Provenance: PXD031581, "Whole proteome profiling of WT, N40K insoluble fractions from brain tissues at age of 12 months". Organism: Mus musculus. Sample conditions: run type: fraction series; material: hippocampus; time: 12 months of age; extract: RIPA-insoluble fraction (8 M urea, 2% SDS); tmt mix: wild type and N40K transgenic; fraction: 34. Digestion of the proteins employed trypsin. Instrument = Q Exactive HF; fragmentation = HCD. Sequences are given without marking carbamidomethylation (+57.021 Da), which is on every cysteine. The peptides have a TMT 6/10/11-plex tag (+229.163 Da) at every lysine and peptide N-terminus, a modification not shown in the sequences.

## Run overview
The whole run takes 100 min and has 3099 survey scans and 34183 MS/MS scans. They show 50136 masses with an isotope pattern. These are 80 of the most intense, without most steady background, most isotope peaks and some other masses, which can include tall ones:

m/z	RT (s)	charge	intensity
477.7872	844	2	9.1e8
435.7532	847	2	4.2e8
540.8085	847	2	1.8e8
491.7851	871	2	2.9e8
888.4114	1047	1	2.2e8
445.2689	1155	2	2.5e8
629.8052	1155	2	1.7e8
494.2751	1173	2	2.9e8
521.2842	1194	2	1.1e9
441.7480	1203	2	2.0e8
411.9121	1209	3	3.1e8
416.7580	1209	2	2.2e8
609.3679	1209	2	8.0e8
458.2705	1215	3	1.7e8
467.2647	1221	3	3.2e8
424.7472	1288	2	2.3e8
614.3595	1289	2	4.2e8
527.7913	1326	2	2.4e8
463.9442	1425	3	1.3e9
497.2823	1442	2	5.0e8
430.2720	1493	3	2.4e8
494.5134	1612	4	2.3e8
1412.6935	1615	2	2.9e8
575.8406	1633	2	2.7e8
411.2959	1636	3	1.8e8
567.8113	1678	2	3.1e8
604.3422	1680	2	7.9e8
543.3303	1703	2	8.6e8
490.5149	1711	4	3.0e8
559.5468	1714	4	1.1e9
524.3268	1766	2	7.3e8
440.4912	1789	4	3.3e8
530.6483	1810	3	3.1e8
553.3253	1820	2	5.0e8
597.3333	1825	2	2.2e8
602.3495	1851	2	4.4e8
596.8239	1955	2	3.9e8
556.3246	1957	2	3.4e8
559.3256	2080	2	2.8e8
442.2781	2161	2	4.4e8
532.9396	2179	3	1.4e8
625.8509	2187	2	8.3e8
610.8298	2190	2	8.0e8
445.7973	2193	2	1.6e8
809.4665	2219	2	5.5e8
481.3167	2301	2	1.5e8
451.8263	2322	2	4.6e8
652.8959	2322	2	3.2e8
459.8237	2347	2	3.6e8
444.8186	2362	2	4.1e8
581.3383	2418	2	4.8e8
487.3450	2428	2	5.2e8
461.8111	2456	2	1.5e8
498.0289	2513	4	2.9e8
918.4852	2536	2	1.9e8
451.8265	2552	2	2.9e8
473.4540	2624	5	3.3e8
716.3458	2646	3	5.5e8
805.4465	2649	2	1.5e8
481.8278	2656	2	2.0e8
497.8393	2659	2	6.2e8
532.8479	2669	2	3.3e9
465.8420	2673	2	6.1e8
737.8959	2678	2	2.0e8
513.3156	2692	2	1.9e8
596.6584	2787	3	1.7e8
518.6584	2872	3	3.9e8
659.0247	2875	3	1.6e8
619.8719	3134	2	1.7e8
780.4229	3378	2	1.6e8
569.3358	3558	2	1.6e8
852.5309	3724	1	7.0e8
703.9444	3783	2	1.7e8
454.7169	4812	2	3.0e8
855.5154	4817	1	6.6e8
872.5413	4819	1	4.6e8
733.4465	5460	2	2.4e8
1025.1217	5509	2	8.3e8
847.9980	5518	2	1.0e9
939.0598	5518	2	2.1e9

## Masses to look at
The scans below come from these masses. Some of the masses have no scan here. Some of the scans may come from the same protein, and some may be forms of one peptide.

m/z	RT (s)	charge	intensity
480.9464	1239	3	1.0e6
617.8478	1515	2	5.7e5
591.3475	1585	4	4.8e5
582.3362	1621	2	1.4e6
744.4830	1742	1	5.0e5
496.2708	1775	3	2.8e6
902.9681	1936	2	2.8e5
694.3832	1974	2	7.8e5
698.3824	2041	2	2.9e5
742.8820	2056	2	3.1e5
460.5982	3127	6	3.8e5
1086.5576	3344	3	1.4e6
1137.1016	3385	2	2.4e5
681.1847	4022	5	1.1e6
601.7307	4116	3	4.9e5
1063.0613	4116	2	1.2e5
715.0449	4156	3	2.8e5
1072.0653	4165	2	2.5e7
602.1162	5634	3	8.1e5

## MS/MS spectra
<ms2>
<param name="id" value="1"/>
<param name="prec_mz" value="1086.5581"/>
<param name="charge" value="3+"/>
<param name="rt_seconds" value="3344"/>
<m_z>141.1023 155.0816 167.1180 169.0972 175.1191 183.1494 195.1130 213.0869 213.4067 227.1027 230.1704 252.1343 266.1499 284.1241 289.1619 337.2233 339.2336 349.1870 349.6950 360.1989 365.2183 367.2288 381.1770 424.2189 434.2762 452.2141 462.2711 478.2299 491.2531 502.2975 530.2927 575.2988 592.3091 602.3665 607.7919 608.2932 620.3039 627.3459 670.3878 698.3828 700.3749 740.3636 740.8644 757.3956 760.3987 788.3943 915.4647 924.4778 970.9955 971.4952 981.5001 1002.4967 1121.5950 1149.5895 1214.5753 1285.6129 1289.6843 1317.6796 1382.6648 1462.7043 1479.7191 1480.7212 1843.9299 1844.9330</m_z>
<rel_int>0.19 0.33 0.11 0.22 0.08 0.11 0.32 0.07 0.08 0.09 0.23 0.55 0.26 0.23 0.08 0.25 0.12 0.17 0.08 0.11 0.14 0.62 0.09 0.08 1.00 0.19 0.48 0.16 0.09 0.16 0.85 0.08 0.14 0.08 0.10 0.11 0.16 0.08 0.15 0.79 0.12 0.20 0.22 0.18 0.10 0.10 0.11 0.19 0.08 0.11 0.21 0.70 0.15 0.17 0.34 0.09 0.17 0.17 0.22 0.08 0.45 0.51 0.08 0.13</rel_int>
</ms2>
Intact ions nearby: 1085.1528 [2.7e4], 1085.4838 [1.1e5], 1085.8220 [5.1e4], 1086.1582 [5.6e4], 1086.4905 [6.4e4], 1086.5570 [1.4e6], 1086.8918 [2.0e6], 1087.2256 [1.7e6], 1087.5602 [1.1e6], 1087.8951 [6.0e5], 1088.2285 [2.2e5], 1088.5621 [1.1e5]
Sequences that fit:
1. HYPAPEGPAPAPPGPLPPAPN(deam)SGTGPSGVAGGR	secure
Source protein: IQ motif and SEC7 domain-containing protein 2 (Iqsec2, Q5DU25)
Fragment ions:
141.1023 int(PA-CO)
155.0816 int(GP)
167.1180 int(PP-CO)
169.0972 int(PA)
175.1191 y1
195.1130 int(PP)
213.0869 int(PN(deam))
227.1027 int(PE)
230.1704 whole tag
252.1343 int(PPG)
266.1499 int(PAP)
284.1241 int(PEG)
289.1619 y3
339.2336 a1
349.1870 int(PPGP)
349.6950 b4(2+)
360.1989 y4
365.2183 int(PGPL)
367.2288 b1
381.1770 int(PEGP)
452.2141 int(PAPEG)
462.2711 int(PPGPL)
478.2299 int(PPAPN(deam))
491.2531 b7(2+)
502.2975 a2
530.2927 b2
575.2988 b9(2+)
607.7919 y14(2+)
608.2932 y14(2+) iso1
627.3459 b3
670.3878 a4
698.3828 b4
700.3749 y8
740.3636 y17(2+)
740.8644 y17(2+) iso1
757.3956 y9
788.3943 y18-NH3(2+)
915.4647 y11
924.4778 b6
970.9955 y22(2+)
971.4952 y22(2+) iso1
981.5001 b7
1002.4967 y12
1121.5950 a9
1149.5895 b9
1214.5753 y14
1285.6129 y15
1289.6843 a11
1317.6796 b11
1382.6648 y16
1462.7043 y17-NH3
1479.7191 y17
1480.7212 y17 iso1
1843.9299 y21
1844.9330 y21 iso1

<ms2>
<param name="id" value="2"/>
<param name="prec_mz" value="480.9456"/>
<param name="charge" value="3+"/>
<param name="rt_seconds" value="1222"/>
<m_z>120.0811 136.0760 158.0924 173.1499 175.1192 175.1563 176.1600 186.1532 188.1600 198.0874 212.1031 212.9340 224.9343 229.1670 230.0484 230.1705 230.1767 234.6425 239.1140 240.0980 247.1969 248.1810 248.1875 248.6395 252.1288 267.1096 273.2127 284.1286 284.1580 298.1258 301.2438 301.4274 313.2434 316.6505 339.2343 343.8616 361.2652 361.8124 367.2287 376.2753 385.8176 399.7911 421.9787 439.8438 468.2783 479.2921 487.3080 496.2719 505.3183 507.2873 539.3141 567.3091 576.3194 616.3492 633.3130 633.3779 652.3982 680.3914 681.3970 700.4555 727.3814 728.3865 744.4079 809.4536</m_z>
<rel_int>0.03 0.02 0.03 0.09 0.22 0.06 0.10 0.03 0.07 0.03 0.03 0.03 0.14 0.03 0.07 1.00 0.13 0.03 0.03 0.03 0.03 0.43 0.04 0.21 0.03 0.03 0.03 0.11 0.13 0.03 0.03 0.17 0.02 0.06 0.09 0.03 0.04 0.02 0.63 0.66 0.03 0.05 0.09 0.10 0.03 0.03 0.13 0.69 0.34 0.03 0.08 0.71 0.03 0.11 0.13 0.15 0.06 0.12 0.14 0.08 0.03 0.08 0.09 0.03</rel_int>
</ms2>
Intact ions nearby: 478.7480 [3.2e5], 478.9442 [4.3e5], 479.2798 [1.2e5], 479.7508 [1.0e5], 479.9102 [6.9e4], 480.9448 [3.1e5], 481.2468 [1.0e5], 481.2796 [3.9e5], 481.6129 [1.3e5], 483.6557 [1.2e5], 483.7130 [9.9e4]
Sequences that fit:
1. HEALQQEK	secure
Source protein: Semaphorin-4D (Sema4d, D3Z3P4)
Fragment ions:
230.1705 whole tag
248.6395 b2(2+)
284.1580 b3(2+)
339.2343 a1
367.2287 b1
376.2753 y1
468.2783 a2
487.3080 y2-H2O
496.2719 b2
505.3183 y2
539.3141 a3
567.3091 b3
616.3492 y3-NH3
633.3779 y3
652.3982 a4
680.3914 b4
744.4079 y4-NH3

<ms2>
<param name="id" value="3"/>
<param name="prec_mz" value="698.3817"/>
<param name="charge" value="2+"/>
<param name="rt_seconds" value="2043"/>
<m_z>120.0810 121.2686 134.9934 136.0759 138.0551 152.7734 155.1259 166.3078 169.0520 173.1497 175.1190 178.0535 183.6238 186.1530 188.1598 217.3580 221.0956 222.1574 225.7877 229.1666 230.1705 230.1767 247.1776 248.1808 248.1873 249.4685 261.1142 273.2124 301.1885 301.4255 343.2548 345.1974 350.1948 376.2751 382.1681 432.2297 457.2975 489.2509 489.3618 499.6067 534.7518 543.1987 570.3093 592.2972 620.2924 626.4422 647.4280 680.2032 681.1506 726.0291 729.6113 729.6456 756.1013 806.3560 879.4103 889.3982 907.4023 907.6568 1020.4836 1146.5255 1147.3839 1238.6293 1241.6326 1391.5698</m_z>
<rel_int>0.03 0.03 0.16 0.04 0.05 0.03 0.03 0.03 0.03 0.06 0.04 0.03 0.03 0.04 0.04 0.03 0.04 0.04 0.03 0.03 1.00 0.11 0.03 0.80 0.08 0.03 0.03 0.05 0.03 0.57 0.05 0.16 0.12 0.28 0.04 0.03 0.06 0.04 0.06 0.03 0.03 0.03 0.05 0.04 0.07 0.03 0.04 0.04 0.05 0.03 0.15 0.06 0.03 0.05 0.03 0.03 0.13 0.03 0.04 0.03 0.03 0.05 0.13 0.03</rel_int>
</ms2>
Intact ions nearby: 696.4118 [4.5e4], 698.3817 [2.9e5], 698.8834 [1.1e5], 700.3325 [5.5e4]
Sequences that fit:
1. DSGMEGTLK	secure
Source protein: Apoptosis-stimulating of p53 protein 1 (Ppp1r13b, Q62415)
Fragment ions:
230.1705 whole tag
345.1974 b1
376.2751 y1
432.2297 b2
489.2509 b3
489.3618 y2
592.2972 a4
620.2924 b4
647.4280 y4
806.3560 b6
879.4103 a7
889.3982 b7-H2O
907.4023 b7
1020.4836 b8

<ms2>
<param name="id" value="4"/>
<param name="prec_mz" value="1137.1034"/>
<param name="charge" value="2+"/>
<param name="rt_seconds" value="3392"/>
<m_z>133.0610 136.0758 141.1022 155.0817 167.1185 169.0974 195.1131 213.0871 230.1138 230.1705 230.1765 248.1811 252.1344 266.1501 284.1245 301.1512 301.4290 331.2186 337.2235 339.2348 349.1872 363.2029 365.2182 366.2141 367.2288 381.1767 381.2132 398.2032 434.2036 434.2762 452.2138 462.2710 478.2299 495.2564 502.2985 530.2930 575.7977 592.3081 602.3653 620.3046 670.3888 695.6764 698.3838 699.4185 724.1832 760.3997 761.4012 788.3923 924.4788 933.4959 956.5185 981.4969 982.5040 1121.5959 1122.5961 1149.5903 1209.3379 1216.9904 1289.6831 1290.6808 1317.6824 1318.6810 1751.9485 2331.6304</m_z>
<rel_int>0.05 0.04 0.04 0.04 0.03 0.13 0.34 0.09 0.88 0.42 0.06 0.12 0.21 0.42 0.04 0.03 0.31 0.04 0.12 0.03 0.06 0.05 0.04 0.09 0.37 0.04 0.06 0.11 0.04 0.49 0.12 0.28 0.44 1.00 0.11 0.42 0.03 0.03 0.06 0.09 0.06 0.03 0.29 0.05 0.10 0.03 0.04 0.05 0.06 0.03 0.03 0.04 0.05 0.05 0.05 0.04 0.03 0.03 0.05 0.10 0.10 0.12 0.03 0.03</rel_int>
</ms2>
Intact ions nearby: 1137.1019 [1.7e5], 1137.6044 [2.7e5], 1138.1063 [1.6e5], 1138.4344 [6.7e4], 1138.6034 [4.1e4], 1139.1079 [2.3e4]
Relative to scan 1, this peptide measures about 984.46 Da lighter. Shared peaks include scan 1's b1, b2, b4, b6, b7, b9 and b11. Shifted by that mass: scan 1's y14 to 230.1138 (y2 here), y15 to 301.1512 (y3 here), y16 to 398.2032 (y4 here), y17 to 495.2564 (y5 here).
Sequences that fit:
1. HYPAPEGPAPAPPGPLPPAPN	secure
Source protein: IQ motif and SEC7 domain-containing protein 2 (Iqsec2, Q5DU25)
Fragment ions:
133.0610 y1
136.0758 Imm-Y
141.1022 int(PA-CO)
155.0817 int(GP)
167.1185 int(PP-CO)
169.0974 int(PA)
195.1131 int(PP)
213.0871 y2-NH3
230.1138 y2
230.1705 whole tag
252.1344 int(PPG)
266.1501 int(PAP)
284.1245 y3-NH3
301.1512 y3
339.2348 a1
349.1872 int(PPGP)
363.2029 int(PAPP)
365.2182 int(PGPL)
367.2288 b1
381.1767 y4-NH3
398.2032 y4
452.2138 int(PAPEG)
462.2710 int(PPGPL)
478.2299 y5-NH3
495.2564 y5
502.2985 a2
530.2930 b2
670.3888 a4
698.3838 b4
924.4788 b6
956.5185 y10
981.4969 b7
982.5040 b7 iso1
1121.5959 a9
1122.5961 a9 iso1
1149.5903 b9
1289.6831 a11
1317.6824 b11
1318.6810 b11 iso1

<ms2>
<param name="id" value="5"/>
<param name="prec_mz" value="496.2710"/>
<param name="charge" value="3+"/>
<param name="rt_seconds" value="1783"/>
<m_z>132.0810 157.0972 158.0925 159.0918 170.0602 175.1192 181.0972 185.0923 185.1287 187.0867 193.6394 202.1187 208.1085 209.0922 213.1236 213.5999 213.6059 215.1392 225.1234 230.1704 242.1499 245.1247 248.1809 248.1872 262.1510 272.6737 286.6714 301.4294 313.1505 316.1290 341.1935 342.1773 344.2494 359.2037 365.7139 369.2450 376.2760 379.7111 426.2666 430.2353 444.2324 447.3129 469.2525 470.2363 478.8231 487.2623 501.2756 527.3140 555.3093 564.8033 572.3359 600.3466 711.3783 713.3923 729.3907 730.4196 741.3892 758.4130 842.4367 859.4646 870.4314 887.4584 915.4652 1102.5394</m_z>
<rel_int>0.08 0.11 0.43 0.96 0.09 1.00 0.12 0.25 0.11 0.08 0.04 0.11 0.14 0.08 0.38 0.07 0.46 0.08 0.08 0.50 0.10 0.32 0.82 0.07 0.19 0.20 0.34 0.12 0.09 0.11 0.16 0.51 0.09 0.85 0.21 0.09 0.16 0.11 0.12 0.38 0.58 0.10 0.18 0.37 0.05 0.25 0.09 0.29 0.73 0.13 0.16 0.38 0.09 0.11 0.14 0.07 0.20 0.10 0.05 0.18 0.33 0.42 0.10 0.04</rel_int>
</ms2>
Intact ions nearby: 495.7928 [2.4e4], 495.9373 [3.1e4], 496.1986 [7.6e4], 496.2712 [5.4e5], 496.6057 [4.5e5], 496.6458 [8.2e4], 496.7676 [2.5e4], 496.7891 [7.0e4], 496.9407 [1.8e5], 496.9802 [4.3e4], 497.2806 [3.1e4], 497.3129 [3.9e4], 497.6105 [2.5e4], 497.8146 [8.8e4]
Sequences that fit:
1. RGEWEIQPSR	secure
Source protein: Casein kinase I isoform gamma-1 (Csnk1g1, Q8BTH8)
Fragment ions:
157.0972 int(PS-CO)
158.0925 y1-NH3
159.0918 Imm-W
175.1192 y1
185.0923 int(PS)
193.6394 b1(2+)
230.1704 whole tag
242.1499 int(IQ)
245.1247 y2-NH3
262.1510 y2
286.6714 b3(2+)
313.1505 int(QPS)
316.1290 int(EW)
341.1935 y3-H2O
342.1773 y3-NH3
359.2037 y3
379.7111 b4(2+)
426.2666 b2-NH3
444.2324 b5(2+)
469.2525 y4-H2O
470.2363 y4-NH3
487.2623 y4
555.3093 b3-NH3
564.8033 b7(2+)
572.3359 b3
600.3466 y5
711.3783 y6-H2O
729.3907 y6
730.4196 a4
741.3892 b4-NH3
758.4130 b4
859.4646 a5
870.4314 b5-NH3
887.4584 b5
915.4652 y7

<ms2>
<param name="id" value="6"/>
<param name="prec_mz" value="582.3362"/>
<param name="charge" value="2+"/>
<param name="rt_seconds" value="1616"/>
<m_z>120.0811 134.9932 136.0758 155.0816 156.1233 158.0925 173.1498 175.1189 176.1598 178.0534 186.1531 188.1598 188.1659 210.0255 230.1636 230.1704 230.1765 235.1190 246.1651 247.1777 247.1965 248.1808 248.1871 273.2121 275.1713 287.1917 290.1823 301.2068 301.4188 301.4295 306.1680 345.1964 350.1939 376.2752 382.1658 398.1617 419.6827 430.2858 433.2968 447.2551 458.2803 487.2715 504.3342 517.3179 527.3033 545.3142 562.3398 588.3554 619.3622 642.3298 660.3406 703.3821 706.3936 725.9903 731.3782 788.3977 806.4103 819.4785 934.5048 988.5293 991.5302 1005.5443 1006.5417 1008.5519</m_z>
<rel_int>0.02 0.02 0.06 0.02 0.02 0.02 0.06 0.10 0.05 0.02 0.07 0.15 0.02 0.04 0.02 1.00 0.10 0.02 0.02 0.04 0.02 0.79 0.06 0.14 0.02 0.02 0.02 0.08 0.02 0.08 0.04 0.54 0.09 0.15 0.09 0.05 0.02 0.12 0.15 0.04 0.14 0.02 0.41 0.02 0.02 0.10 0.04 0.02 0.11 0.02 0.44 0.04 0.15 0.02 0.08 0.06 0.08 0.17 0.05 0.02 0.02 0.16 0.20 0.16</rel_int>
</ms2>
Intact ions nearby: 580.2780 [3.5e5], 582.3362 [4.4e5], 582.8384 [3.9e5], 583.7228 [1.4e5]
Sequences that fit:
1. DLSDAGK	secure
Source protein: IQ motif and SEC7 domain-containing protein 2 (Iqsec2, Q5DU25)
Fragment ions:
230.1704 whole tag
345.1964 b1
376.2752 y1
430.2858 a2
433.2968 y2
458.2803 b2
504.3342 y3
517.3179 a3
527.3033 b3-H2O
545.3142 b3
619.3622 y4
642.3298 b4-H2O
660.3406 b4
703.3821 a5
706.3936 y5
731.3782 b5
788.3977 b6
819.4785 y6

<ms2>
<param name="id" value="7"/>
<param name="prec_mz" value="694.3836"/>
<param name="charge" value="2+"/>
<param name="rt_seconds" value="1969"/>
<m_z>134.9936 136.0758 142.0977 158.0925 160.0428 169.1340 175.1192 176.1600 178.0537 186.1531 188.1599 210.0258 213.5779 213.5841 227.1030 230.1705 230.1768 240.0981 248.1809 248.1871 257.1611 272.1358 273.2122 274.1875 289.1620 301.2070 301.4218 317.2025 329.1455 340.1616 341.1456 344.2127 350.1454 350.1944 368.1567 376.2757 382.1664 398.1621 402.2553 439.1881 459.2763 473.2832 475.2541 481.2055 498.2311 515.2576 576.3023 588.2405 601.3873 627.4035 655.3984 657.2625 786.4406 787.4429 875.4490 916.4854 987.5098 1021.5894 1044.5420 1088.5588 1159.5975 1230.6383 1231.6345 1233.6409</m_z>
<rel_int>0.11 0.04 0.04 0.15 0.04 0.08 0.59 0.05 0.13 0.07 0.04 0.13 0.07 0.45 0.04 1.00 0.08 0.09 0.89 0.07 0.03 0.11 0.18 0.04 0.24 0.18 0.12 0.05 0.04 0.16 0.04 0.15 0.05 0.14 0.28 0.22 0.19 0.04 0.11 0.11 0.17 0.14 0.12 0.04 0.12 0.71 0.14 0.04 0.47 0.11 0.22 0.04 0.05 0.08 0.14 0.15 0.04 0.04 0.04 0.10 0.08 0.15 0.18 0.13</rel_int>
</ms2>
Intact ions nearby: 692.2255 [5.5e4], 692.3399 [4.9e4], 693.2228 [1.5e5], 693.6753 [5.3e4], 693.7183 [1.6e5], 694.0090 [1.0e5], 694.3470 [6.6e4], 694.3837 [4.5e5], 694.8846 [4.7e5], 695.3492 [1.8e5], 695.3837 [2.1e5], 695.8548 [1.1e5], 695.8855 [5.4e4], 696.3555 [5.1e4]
Sequences that fit:
1. ATGPVMEQAVR	secure
Source protein: Probable ATP-dependent RNA helicase DDX56 (Ddx56, Q9D0R4)
Fragment ions:
158.0925 y1-NH3
175.1192 y1
230.1705 whole tag
257.1611 y2-NH3
273.2122 a1
274.1875 y2
301.2070 b1
402.2553 b2
459.2763 b3
473.2832 y4
627.4035 a5
655.3984 b5
786.4406 b6

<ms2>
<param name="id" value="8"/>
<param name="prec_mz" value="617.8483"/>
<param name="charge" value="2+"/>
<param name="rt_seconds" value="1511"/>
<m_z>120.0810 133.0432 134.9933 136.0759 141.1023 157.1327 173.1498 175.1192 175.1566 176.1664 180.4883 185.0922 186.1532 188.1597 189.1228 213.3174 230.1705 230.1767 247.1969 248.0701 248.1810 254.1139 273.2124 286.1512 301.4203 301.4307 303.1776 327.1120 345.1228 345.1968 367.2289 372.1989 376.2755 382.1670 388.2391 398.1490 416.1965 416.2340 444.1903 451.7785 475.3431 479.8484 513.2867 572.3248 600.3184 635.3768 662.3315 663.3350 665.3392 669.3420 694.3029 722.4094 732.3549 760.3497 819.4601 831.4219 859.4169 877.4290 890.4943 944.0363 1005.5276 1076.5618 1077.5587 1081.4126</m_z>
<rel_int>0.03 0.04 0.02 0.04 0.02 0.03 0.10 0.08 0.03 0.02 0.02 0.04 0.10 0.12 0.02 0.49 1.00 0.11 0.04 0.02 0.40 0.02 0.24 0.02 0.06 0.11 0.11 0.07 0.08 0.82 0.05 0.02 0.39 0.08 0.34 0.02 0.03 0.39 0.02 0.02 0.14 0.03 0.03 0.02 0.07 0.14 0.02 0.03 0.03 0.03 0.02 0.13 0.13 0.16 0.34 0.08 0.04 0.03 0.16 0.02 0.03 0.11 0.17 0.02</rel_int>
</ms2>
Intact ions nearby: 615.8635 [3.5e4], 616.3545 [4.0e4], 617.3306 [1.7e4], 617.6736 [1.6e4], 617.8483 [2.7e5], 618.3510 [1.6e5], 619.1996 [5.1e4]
Sequences that fit:
1. DAPSCVK	secure
Source protein: Synaptophysin (Syp, Q62277)
Fragment ions:
133.0432 Imm-C(cam)
185.0922 int(PS)
230.1705 whole tag
248.0701 int(SC)
327.1120 int(PSC-H2O)
345.1228 int(PSC)
345.1968 b1
376.2755 y1
388.2391 a2
416.2340 b2
444.1903 int(PSCV)
475.3431 y2
513.2867 b3
572.3248 a4
600.3184 b4
635.3768 y3
722.4094 y4
732.3549 a5
760.3497 b5
819.4601 y5
831.4219 a6
859.4169 b6
890.4943 y6

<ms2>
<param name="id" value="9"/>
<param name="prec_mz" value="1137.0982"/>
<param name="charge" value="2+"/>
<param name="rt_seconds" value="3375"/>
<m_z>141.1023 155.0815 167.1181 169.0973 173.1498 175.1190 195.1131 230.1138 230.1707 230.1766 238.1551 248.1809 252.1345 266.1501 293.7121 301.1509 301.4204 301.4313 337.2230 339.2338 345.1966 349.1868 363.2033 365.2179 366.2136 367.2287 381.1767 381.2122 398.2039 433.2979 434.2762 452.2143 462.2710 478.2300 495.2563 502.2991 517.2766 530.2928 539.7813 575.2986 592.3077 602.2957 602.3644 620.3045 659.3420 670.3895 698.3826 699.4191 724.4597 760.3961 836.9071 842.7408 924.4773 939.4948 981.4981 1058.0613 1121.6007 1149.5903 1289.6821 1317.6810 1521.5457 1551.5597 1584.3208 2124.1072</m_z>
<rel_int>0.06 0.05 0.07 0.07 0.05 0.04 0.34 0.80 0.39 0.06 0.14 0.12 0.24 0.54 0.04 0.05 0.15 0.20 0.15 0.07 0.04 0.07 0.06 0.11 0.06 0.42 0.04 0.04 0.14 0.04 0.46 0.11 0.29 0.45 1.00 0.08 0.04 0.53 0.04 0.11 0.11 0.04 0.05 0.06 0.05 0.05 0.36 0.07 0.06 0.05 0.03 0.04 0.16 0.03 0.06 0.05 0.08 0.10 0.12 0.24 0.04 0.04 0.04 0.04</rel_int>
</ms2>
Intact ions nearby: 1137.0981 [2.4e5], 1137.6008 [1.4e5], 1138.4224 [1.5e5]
The same precursor as scan 4 and at about the same time. The peaks in common include scan 4's b6, b7, b9, b11, y2, y3, y4 and y5.
Sequences that fit:
1. HYPAPEGPAPAPPGPLPPAPN	secure
Source protein: IQ motif and SEC7 domain-containing protein 2 (Iqsec2, Q5DU25)
Fragment ions:
141.1023 int(PA-CO)
155.0815 int(GP)
167.1181 int(PP-CO)
169.0973 int(PA)
195.1131 int(PP)
230.1138 y2
230.1707 whole tag
252.1345 int(PPG)
266.1501 int(PAP)
301.1509 y3
339.2338 a1
349.1868 int(PPGP)
363.2033 int(PAPP)
365.2179 int(PGPL)
367.2287 b1
381.1767 y4-NH3
398.2039 y4
452.2143 int(PAPEG)
462.2710 int(PPGPL)
478.2300 y5-NH3
495.2563 y5
502.2991 a2
517.2766 int(PAPPGP)
530.2928 b2
659.3420 b11(2+)
670.3895 a4
698.3826 b4
924.4773 b6
939.4948 y10-NH3
981.4981 b7
1121.6007 a9
1149.5903 b9
1289.6821 a11
1317.6810 b11

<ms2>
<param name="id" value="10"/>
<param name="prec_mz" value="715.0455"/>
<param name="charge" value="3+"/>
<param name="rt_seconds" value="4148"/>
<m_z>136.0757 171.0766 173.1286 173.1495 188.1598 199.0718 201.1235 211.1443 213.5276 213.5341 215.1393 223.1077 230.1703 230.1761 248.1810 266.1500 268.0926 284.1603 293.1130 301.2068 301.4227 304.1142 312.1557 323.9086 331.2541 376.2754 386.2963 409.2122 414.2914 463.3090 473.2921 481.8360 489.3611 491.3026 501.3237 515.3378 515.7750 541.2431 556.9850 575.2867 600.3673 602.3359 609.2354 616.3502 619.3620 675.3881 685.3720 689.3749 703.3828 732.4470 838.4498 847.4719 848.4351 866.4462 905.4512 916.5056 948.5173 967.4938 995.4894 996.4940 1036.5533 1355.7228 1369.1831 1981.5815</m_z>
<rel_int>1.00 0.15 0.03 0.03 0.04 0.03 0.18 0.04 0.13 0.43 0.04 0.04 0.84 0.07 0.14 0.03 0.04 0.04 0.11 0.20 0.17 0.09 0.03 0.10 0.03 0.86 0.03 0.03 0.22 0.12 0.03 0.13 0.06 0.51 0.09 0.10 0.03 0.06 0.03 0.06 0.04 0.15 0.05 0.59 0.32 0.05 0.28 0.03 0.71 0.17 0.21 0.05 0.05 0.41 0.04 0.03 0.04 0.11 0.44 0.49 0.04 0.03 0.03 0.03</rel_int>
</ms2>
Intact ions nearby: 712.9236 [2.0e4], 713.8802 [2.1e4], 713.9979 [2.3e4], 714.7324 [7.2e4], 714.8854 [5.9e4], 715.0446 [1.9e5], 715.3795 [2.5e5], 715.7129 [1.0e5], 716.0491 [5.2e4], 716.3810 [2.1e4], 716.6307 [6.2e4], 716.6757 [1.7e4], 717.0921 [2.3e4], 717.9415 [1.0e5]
Sequences that fit:
1. ALSDSYELSTDLQDK	secure
Source protein: IQ motif and SEC7 domain-containing protein 2 (Iqsec2, Q5DU25)
Fragment ions:
136.0757 Imm-Y
173.1286 int(LS-CO)
201.1235 int(LS)
230.1703 whole tag
293.1130 int(YE)
301.2068 b1
304.1142 int(STD)
376.2754 y1
386.2963 a2
414.2914 b2
473.2921 y2-H2O
491.3026 y2
501.3237 b3
602.3359 y3-NH3
616.3502 b4
619.3620 y3
675.3881 a5
685.3720 b5-H2O
703.3828 b5
732.4470 y4
838.4498 a6
847.4719 y5
848.4351 b6-H2O
866.4462 b6
948.5173 y6
967.4938 a7
995.4894 b7
996.4940 b7 iso1

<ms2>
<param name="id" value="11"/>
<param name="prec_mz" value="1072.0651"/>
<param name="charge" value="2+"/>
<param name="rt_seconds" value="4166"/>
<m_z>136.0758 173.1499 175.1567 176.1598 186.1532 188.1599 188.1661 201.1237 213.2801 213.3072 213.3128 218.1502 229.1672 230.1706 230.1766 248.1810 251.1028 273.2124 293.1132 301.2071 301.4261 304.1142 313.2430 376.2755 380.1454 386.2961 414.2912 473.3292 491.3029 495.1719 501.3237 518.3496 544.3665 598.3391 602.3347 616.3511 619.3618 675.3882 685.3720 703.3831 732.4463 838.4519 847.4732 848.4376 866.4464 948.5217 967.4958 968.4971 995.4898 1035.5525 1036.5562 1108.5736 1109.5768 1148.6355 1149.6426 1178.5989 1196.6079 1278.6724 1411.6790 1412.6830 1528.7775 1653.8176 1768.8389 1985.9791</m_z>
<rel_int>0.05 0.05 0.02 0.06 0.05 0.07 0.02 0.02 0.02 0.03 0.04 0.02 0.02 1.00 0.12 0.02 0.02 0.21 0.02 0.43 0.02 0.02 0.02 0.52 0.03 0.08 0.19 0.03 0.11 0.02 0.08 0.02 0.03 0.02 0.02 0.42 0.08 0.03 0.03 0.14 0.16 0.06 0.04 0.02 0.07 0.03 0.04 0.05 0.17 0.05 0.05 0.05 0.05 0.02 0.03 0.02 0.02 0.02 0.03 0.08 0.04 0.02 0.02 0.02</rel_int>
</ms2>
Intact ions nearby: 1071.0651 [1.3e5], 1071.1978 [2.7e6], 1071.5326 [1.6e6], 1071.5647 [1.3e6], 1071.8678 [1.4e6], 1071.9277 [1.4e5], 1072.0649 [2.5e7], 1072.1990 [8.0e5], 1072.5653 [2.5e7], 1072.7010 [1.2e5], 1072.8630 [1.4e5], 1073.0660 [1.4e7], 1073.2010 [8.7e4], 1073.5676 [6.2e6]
The same neutral mass as scan 10, at another charge and at about the same time. Recurring here: scan 10's b6, b7, y1, y2, y3, y4, y5 and y6.
Sequences that fit:
1. ALSDSYELSTDLQDK	secure
Source protein: IQ motif and SEC7 domain-containing protein 2 (Iqsec2, Q5DU25)
Fragment ions:
136.0758 Imm-Y
201.1237 int(LS)
230.1706 whole tag
251.1028 int(SY)
273.2124 a1
293.1132 int(YE)
301.2071 b1
304.1142 int(STD)
376.2755 y1
380.1454 int(SYE)
386.2961 a2
414.2912 b2
473.3292 a3
491.3029 y2
495.1719 int(DSYE)
501.3237 b3
598.3391 b4-H2O
602.3347 y3-NH3
616.3511 b4
619.3618 y3
675.3882 a5
685.3720 b5-H2O
703.3831 b5
732.4463 y4
838.4519 a6
847.4732 y5
848.4376 b6-H2O
866.4464 b6
948.5217 y6
967.4958 a7
995.4898 b7
1035.5525 y7
1036.5562 y7 iso1
1108.5736 b8
1109.5768 b8 iso1
1148.6355 y8
1411.6790 b11

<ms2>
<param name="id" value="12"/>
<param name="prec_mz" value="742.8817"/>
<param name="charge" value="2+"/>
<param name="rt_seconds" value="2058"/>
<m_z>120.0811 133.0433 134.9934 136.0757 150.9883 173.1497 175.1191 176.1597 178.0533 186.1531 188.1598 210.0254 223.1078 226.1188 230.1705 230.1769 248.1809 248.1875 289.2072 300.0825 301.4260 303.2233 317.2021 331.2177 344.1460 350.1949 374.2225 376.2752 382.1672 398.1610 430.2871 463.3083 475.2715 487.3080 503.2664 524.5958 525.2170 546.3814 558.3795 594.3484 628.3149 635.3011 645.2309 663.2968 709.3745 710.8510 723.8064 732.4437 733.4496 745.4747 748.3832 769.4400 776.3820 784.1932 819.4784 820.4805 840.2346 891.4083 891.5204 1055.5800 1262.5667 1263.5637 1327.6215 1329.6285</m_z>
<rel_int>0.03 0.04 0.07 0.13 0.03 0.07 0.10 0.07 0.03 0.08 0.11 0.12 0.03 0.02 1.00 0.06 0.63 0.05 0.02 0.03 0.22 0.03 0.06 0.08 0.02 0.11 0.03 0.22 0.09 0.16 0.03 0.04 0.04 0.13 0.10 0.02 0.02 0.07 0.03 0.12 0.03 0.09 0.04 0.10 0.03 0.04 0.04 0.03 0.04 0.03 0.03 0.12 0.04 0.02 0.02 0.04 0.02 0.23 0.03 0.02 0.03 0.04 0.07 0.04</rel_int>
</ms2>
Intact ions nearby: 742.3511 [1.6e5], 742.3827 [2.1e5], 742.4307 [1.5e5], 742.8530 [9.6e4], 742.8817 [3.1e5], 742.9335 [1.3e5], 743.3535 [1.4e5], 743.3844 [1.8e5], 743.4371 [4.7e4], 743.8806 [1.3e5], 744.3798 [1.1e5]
Sequences that fit:
1. SGECIDMSK	secure
Source protein: Very low-density lipoprotein receptor (Vldlr, P98156)
Fragment ions:
133.0433 Imm-C(cam)
230.1705 whole tag
289.2072 a1
317.2021 b1
374.2225 b2
376.2752 y1
463.3083 y2
475.2715 a3
503.2664 b3
594.3484 y3
635.3011 a4
663.2968 b4
709.3745 y4
748.3832 a5
776.3820 b5
891.4083 b6

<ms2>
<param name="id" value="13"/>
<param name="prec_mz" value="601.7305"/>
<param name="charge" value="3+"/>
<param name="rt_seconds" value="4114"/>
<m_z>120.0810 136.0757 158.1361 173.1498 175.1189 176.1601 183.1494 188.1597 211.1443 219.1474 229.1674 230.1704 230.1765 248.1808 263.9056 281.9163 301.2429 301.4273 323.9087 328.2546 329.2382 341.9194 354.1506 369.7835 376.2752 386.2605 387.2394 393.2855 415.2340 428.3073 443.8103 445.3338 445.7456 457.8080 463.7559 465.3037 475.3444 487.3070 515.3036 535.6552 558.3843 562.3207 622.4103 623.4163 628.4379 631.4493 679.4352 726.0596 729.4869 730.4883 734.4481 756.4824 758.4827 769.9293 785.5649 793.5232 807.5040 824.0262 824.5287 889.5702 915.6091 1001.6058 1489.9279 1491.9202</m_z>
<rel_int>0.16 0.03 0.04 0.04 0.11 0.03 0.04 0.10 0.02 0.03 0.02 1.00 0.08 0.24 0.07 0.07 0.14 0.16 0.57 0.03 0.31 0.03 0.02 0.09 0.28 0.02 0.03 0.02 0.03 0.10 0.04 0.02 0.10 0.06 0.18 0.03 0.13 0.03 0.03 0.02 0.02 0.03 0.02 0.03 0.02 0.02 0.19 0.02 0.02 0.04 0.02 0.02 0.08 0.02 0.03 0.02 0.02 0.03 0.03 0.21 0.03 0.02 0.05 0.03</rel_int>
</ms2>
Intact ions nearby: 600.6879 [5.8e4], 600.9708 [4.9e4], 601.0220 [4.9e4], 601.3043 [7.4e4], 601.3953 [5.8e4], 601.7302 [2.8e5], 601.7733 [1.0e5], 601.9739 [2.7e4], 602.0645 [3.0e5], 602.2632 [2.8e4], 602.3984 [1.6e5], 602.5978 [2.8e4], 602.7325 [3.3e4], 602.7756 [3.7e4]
Sequences that fit:
1. VVKEPLGFVK	secure
Source protein: Synaptophysin (Syp, Q62277)
Fragment ions:
120.0810 Imm-F
230.1704 whole tag
301.2429 a1
329.2382 b1
376.2752 y1
393.2855 b3(2+)
415.2340 int(PLGF)
428.3073 b2
457.8080 b4(2+)
475.3444 y2
622.4103 y3
679.4352 y4
785.5649 b3
889.5702 y6

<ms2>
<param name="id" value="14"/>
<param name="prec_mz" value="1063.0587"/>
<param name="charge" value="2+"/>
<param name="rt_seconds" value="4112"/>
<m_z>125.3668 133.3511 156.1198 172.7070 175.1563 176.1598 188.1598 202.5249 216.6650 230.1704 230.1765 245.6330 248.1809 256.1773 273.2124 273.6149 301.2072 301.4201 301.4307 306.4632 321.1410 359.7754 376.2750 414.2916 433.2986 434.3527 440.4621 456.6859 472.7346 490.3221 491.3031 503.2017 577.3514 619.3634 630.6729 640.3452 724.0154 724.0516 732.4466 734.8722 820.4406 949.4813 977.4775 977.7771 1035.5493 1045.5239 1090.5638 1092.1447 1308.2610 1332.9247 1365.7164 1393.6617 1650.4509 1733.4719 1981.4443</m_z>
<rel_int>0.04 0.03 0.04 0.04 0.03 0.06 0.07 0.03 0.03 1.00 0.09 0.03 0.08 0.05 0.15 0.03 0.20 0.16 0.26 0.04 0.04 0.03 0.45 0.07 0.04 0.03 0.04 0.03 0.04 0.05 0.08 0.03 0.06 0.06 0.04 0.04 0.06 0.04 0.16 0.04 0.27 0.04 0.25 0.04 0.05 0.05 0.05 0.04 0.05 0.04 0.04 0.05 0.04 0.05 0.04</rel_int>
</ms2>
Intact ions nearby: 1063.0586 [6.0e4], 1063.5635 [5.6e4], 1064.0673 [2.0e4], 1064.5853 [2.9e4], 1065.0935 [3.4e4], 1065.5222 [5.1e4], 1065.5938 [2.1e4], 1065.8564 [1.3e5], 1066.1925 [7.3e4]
Sequences that fit:
1. ALSD(-h2o)SYELSTDLQDK	uncertain
2. ALSDS(-h2o)YELSTDLQDK	outside chance
3. ALS(-h2o)DSYELSTDLQDK	outside chance
4. ALSDSYE(-h2o)LSTDLQDK	outside chance
These differ only in where the modification sits.
Source protein: IQ motif and SEC7 domain-containing protein 2 (Iqsec2, Q5DU25)
Fragment ions (first sequence):
230.1704 whole tag
273.2124 a1
301.2072 b1
376.2750 y1
414.2916 b2
491.3031 y2
619.3634 y3
732.4466 y4
949.4813 a7
977.4775 b7
1035.5493 y7
1090.5638 b8
1393.6617 b11

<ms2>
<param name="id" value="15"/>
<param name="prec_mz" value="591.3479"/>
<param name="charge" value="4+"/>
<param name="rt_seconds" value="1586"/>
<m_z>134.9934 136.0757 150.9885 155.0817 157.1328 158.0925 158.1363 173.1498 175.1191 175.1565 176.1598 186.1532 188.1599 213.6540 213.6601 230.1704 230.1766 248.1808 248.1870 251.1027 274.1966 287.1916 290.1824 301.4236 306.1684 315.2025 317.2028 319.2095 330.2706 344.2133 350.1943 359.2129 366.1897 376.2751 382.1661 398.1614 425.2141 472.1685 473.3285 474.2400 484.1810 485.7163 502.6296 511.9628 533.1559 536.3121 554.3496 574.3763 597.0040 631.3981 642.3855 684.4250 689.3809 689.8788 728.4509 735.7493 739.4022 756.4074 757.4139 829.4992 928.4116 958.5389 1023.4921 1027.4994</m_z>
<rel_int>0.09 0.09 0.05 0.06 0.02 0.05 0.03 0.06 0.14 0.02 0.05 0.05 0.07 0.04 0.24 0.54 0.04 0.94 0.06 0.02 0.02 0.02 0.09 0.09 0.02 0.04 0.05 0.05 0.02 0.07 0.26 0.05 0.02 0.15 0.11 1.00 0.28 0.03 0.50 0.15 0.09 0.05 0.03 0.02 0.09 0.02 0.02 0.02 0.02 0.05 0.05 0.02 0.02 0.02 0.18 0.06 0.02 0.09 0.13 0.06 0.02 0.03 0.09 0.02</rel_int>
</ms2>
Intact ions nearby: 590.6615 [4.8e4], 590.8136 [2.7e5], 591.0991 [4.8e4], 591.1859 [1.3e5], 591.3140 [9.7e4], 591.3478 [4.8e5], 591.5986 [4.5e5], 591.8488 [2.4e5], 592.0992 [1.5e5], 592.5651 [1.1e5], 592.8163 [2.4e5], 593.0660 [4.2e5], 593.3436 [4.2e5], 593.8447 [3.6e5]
Sequences that fit:
1. EDSKKEETPGTPK	secure
Source protein: Translocation protein SEC62 (Sec62, Q8BU14)
Fragment ions:
230.1704 whole tag
359.2129 b1
376.2751 y1
473.3285 y2
474.2400 b2
511.9628 b7(3+)
574.3763 y3
597.0040 b10(3+)
631.3981 y4
728.4509 y5
829.4992 y6
958.5389 y7

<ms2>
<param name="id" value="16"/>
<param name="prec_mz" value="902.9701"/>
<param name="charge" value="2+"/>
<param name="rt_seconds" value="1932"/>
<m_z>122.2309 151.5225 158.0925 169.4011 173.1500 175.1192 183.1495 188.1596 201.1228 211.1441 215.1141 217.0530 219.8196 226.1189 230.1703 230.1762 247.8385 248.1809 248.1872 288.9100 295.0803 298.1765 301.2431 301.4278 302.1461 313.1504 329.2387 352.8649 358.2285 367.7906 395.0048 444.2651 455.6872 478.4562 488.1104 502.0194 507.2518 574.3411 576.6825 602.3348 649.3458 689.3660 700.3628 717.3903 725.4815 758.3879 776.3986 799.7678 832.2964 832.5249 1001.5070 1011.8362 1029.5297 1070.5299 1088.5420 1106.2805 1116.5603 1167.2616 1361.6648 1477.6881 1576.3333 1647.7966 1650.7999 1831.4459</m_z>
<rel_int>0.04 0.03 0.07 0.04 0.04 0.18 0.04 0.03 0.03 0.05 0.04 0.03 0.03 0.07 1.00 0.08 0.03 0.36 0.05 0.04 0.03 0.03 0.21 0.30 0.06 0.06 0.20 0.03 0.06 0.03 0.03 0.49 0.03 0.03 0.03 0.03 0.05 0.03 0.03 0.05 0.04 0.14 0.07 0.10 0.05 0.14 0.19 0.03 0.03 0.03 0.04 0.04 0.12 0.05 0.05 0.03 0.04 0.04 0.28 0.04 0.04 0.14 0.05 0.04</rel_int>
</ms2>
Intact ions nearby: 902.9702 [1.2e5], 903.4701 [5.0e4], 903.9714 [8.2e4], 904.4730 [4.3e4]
Sequences that fit:
1. VN(deam)GTSSPQSPLSTSGR	secure
Source protein: Apoptosis-stimulating of p53 protein 1 (Ppp1r13b, Q62415)
Fragment ions:
158.0925 y1-NH3
175.1192 y1
183.1495 int(PL-CO)
201.1228 int(LS)
211.1441 int(PL)
215.1141 y2-NH3
226.1189 int(PQ)
230.1703 whole tag
298.1765 int(SPL)
301.2431 a1
302.1461 y3-NH3
313.1504 int(SPQ)
329.2387 b1
444.2651 b2
507.2518 y5
574.3411 a4
602.3348 b4
689.3660 b5
700.3628 y7-NH3
717.3903 y7
758.3879 b6-H2O
776.3986 b6
1001.5070 b8
1029.5297 y10
1070.5299 b9-H2O
1088.5420 b9
1116.5603 y11
1361.6648 y14

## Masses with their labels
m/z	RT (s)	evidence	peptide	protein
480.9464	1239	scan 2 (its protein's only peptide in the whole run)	HEALQQEK	Sema4d (rests on one peptide)
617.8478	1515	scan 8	DAPSCVK	Syp
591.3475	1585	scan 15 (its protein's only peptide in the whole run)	EDSKKEETPGTPK	Sec62 (rests on one peptide)
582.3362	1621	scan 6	DLSDAGK	Iqsec2
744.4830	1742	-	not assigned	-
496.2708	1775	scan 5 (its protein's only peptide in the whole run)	RGEWEIQPSR	Csnk1g1 (rests on one peptide)
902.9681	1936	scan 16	VN(deam)GTSSPQSPLSTSGR	Ppp1r13b
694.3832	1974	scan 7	ATGPVMEQAVR	Ddx56
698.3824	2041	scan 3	DSGMEGTLK	Ppp1r13b
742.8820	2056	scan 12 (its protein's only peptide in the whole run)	SGECIDMSK	Vldlr (rests on one peptide)
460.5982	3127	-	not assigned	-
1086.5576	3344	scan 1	HYPAPEGPAPAPPGPLPPAPN(deam)SGTGPSGVAGGR	Iqsec2
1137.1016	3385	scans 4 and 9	HYPAPEGPAPAPPGPLPPAPN	Iqsec2
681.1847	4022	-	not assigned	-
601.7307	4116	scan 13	VVKEPLGFVK	Syp
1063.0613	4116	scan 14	ALSD(-h2o)SYELSTDLQDK (site uncertain)	Iqsec2
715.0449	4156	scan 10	ALSDSYELSTDLQDK	Iqsec2
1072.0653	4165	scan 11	ALSDSYELSTDLQDK	Iqsec2
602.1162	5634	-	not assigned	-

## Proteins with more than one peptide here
- Scans 1, 4, 6, 9, 10, 11 and 14: 4 peptides of IQ motif and SEC7 domain-containing protein 2 (Iqsec2, Q5DU25). These scans cover residues 308-322, 637-669 and 1136-1142 of its 1478 residues.
- Scans 3 and 16: 2 peptides of Apoptosis-stimulating of p53 protein 1 (Ppp1r13b, Q62415). These scans cover residues 327-342 and 410-418 of its 1087 residues.
- Scans 8 and 13: 2 peptides of Synaptophysin (Syp, Q62277). These scans cover residues 21-30 and 83-89 of its 314 residues.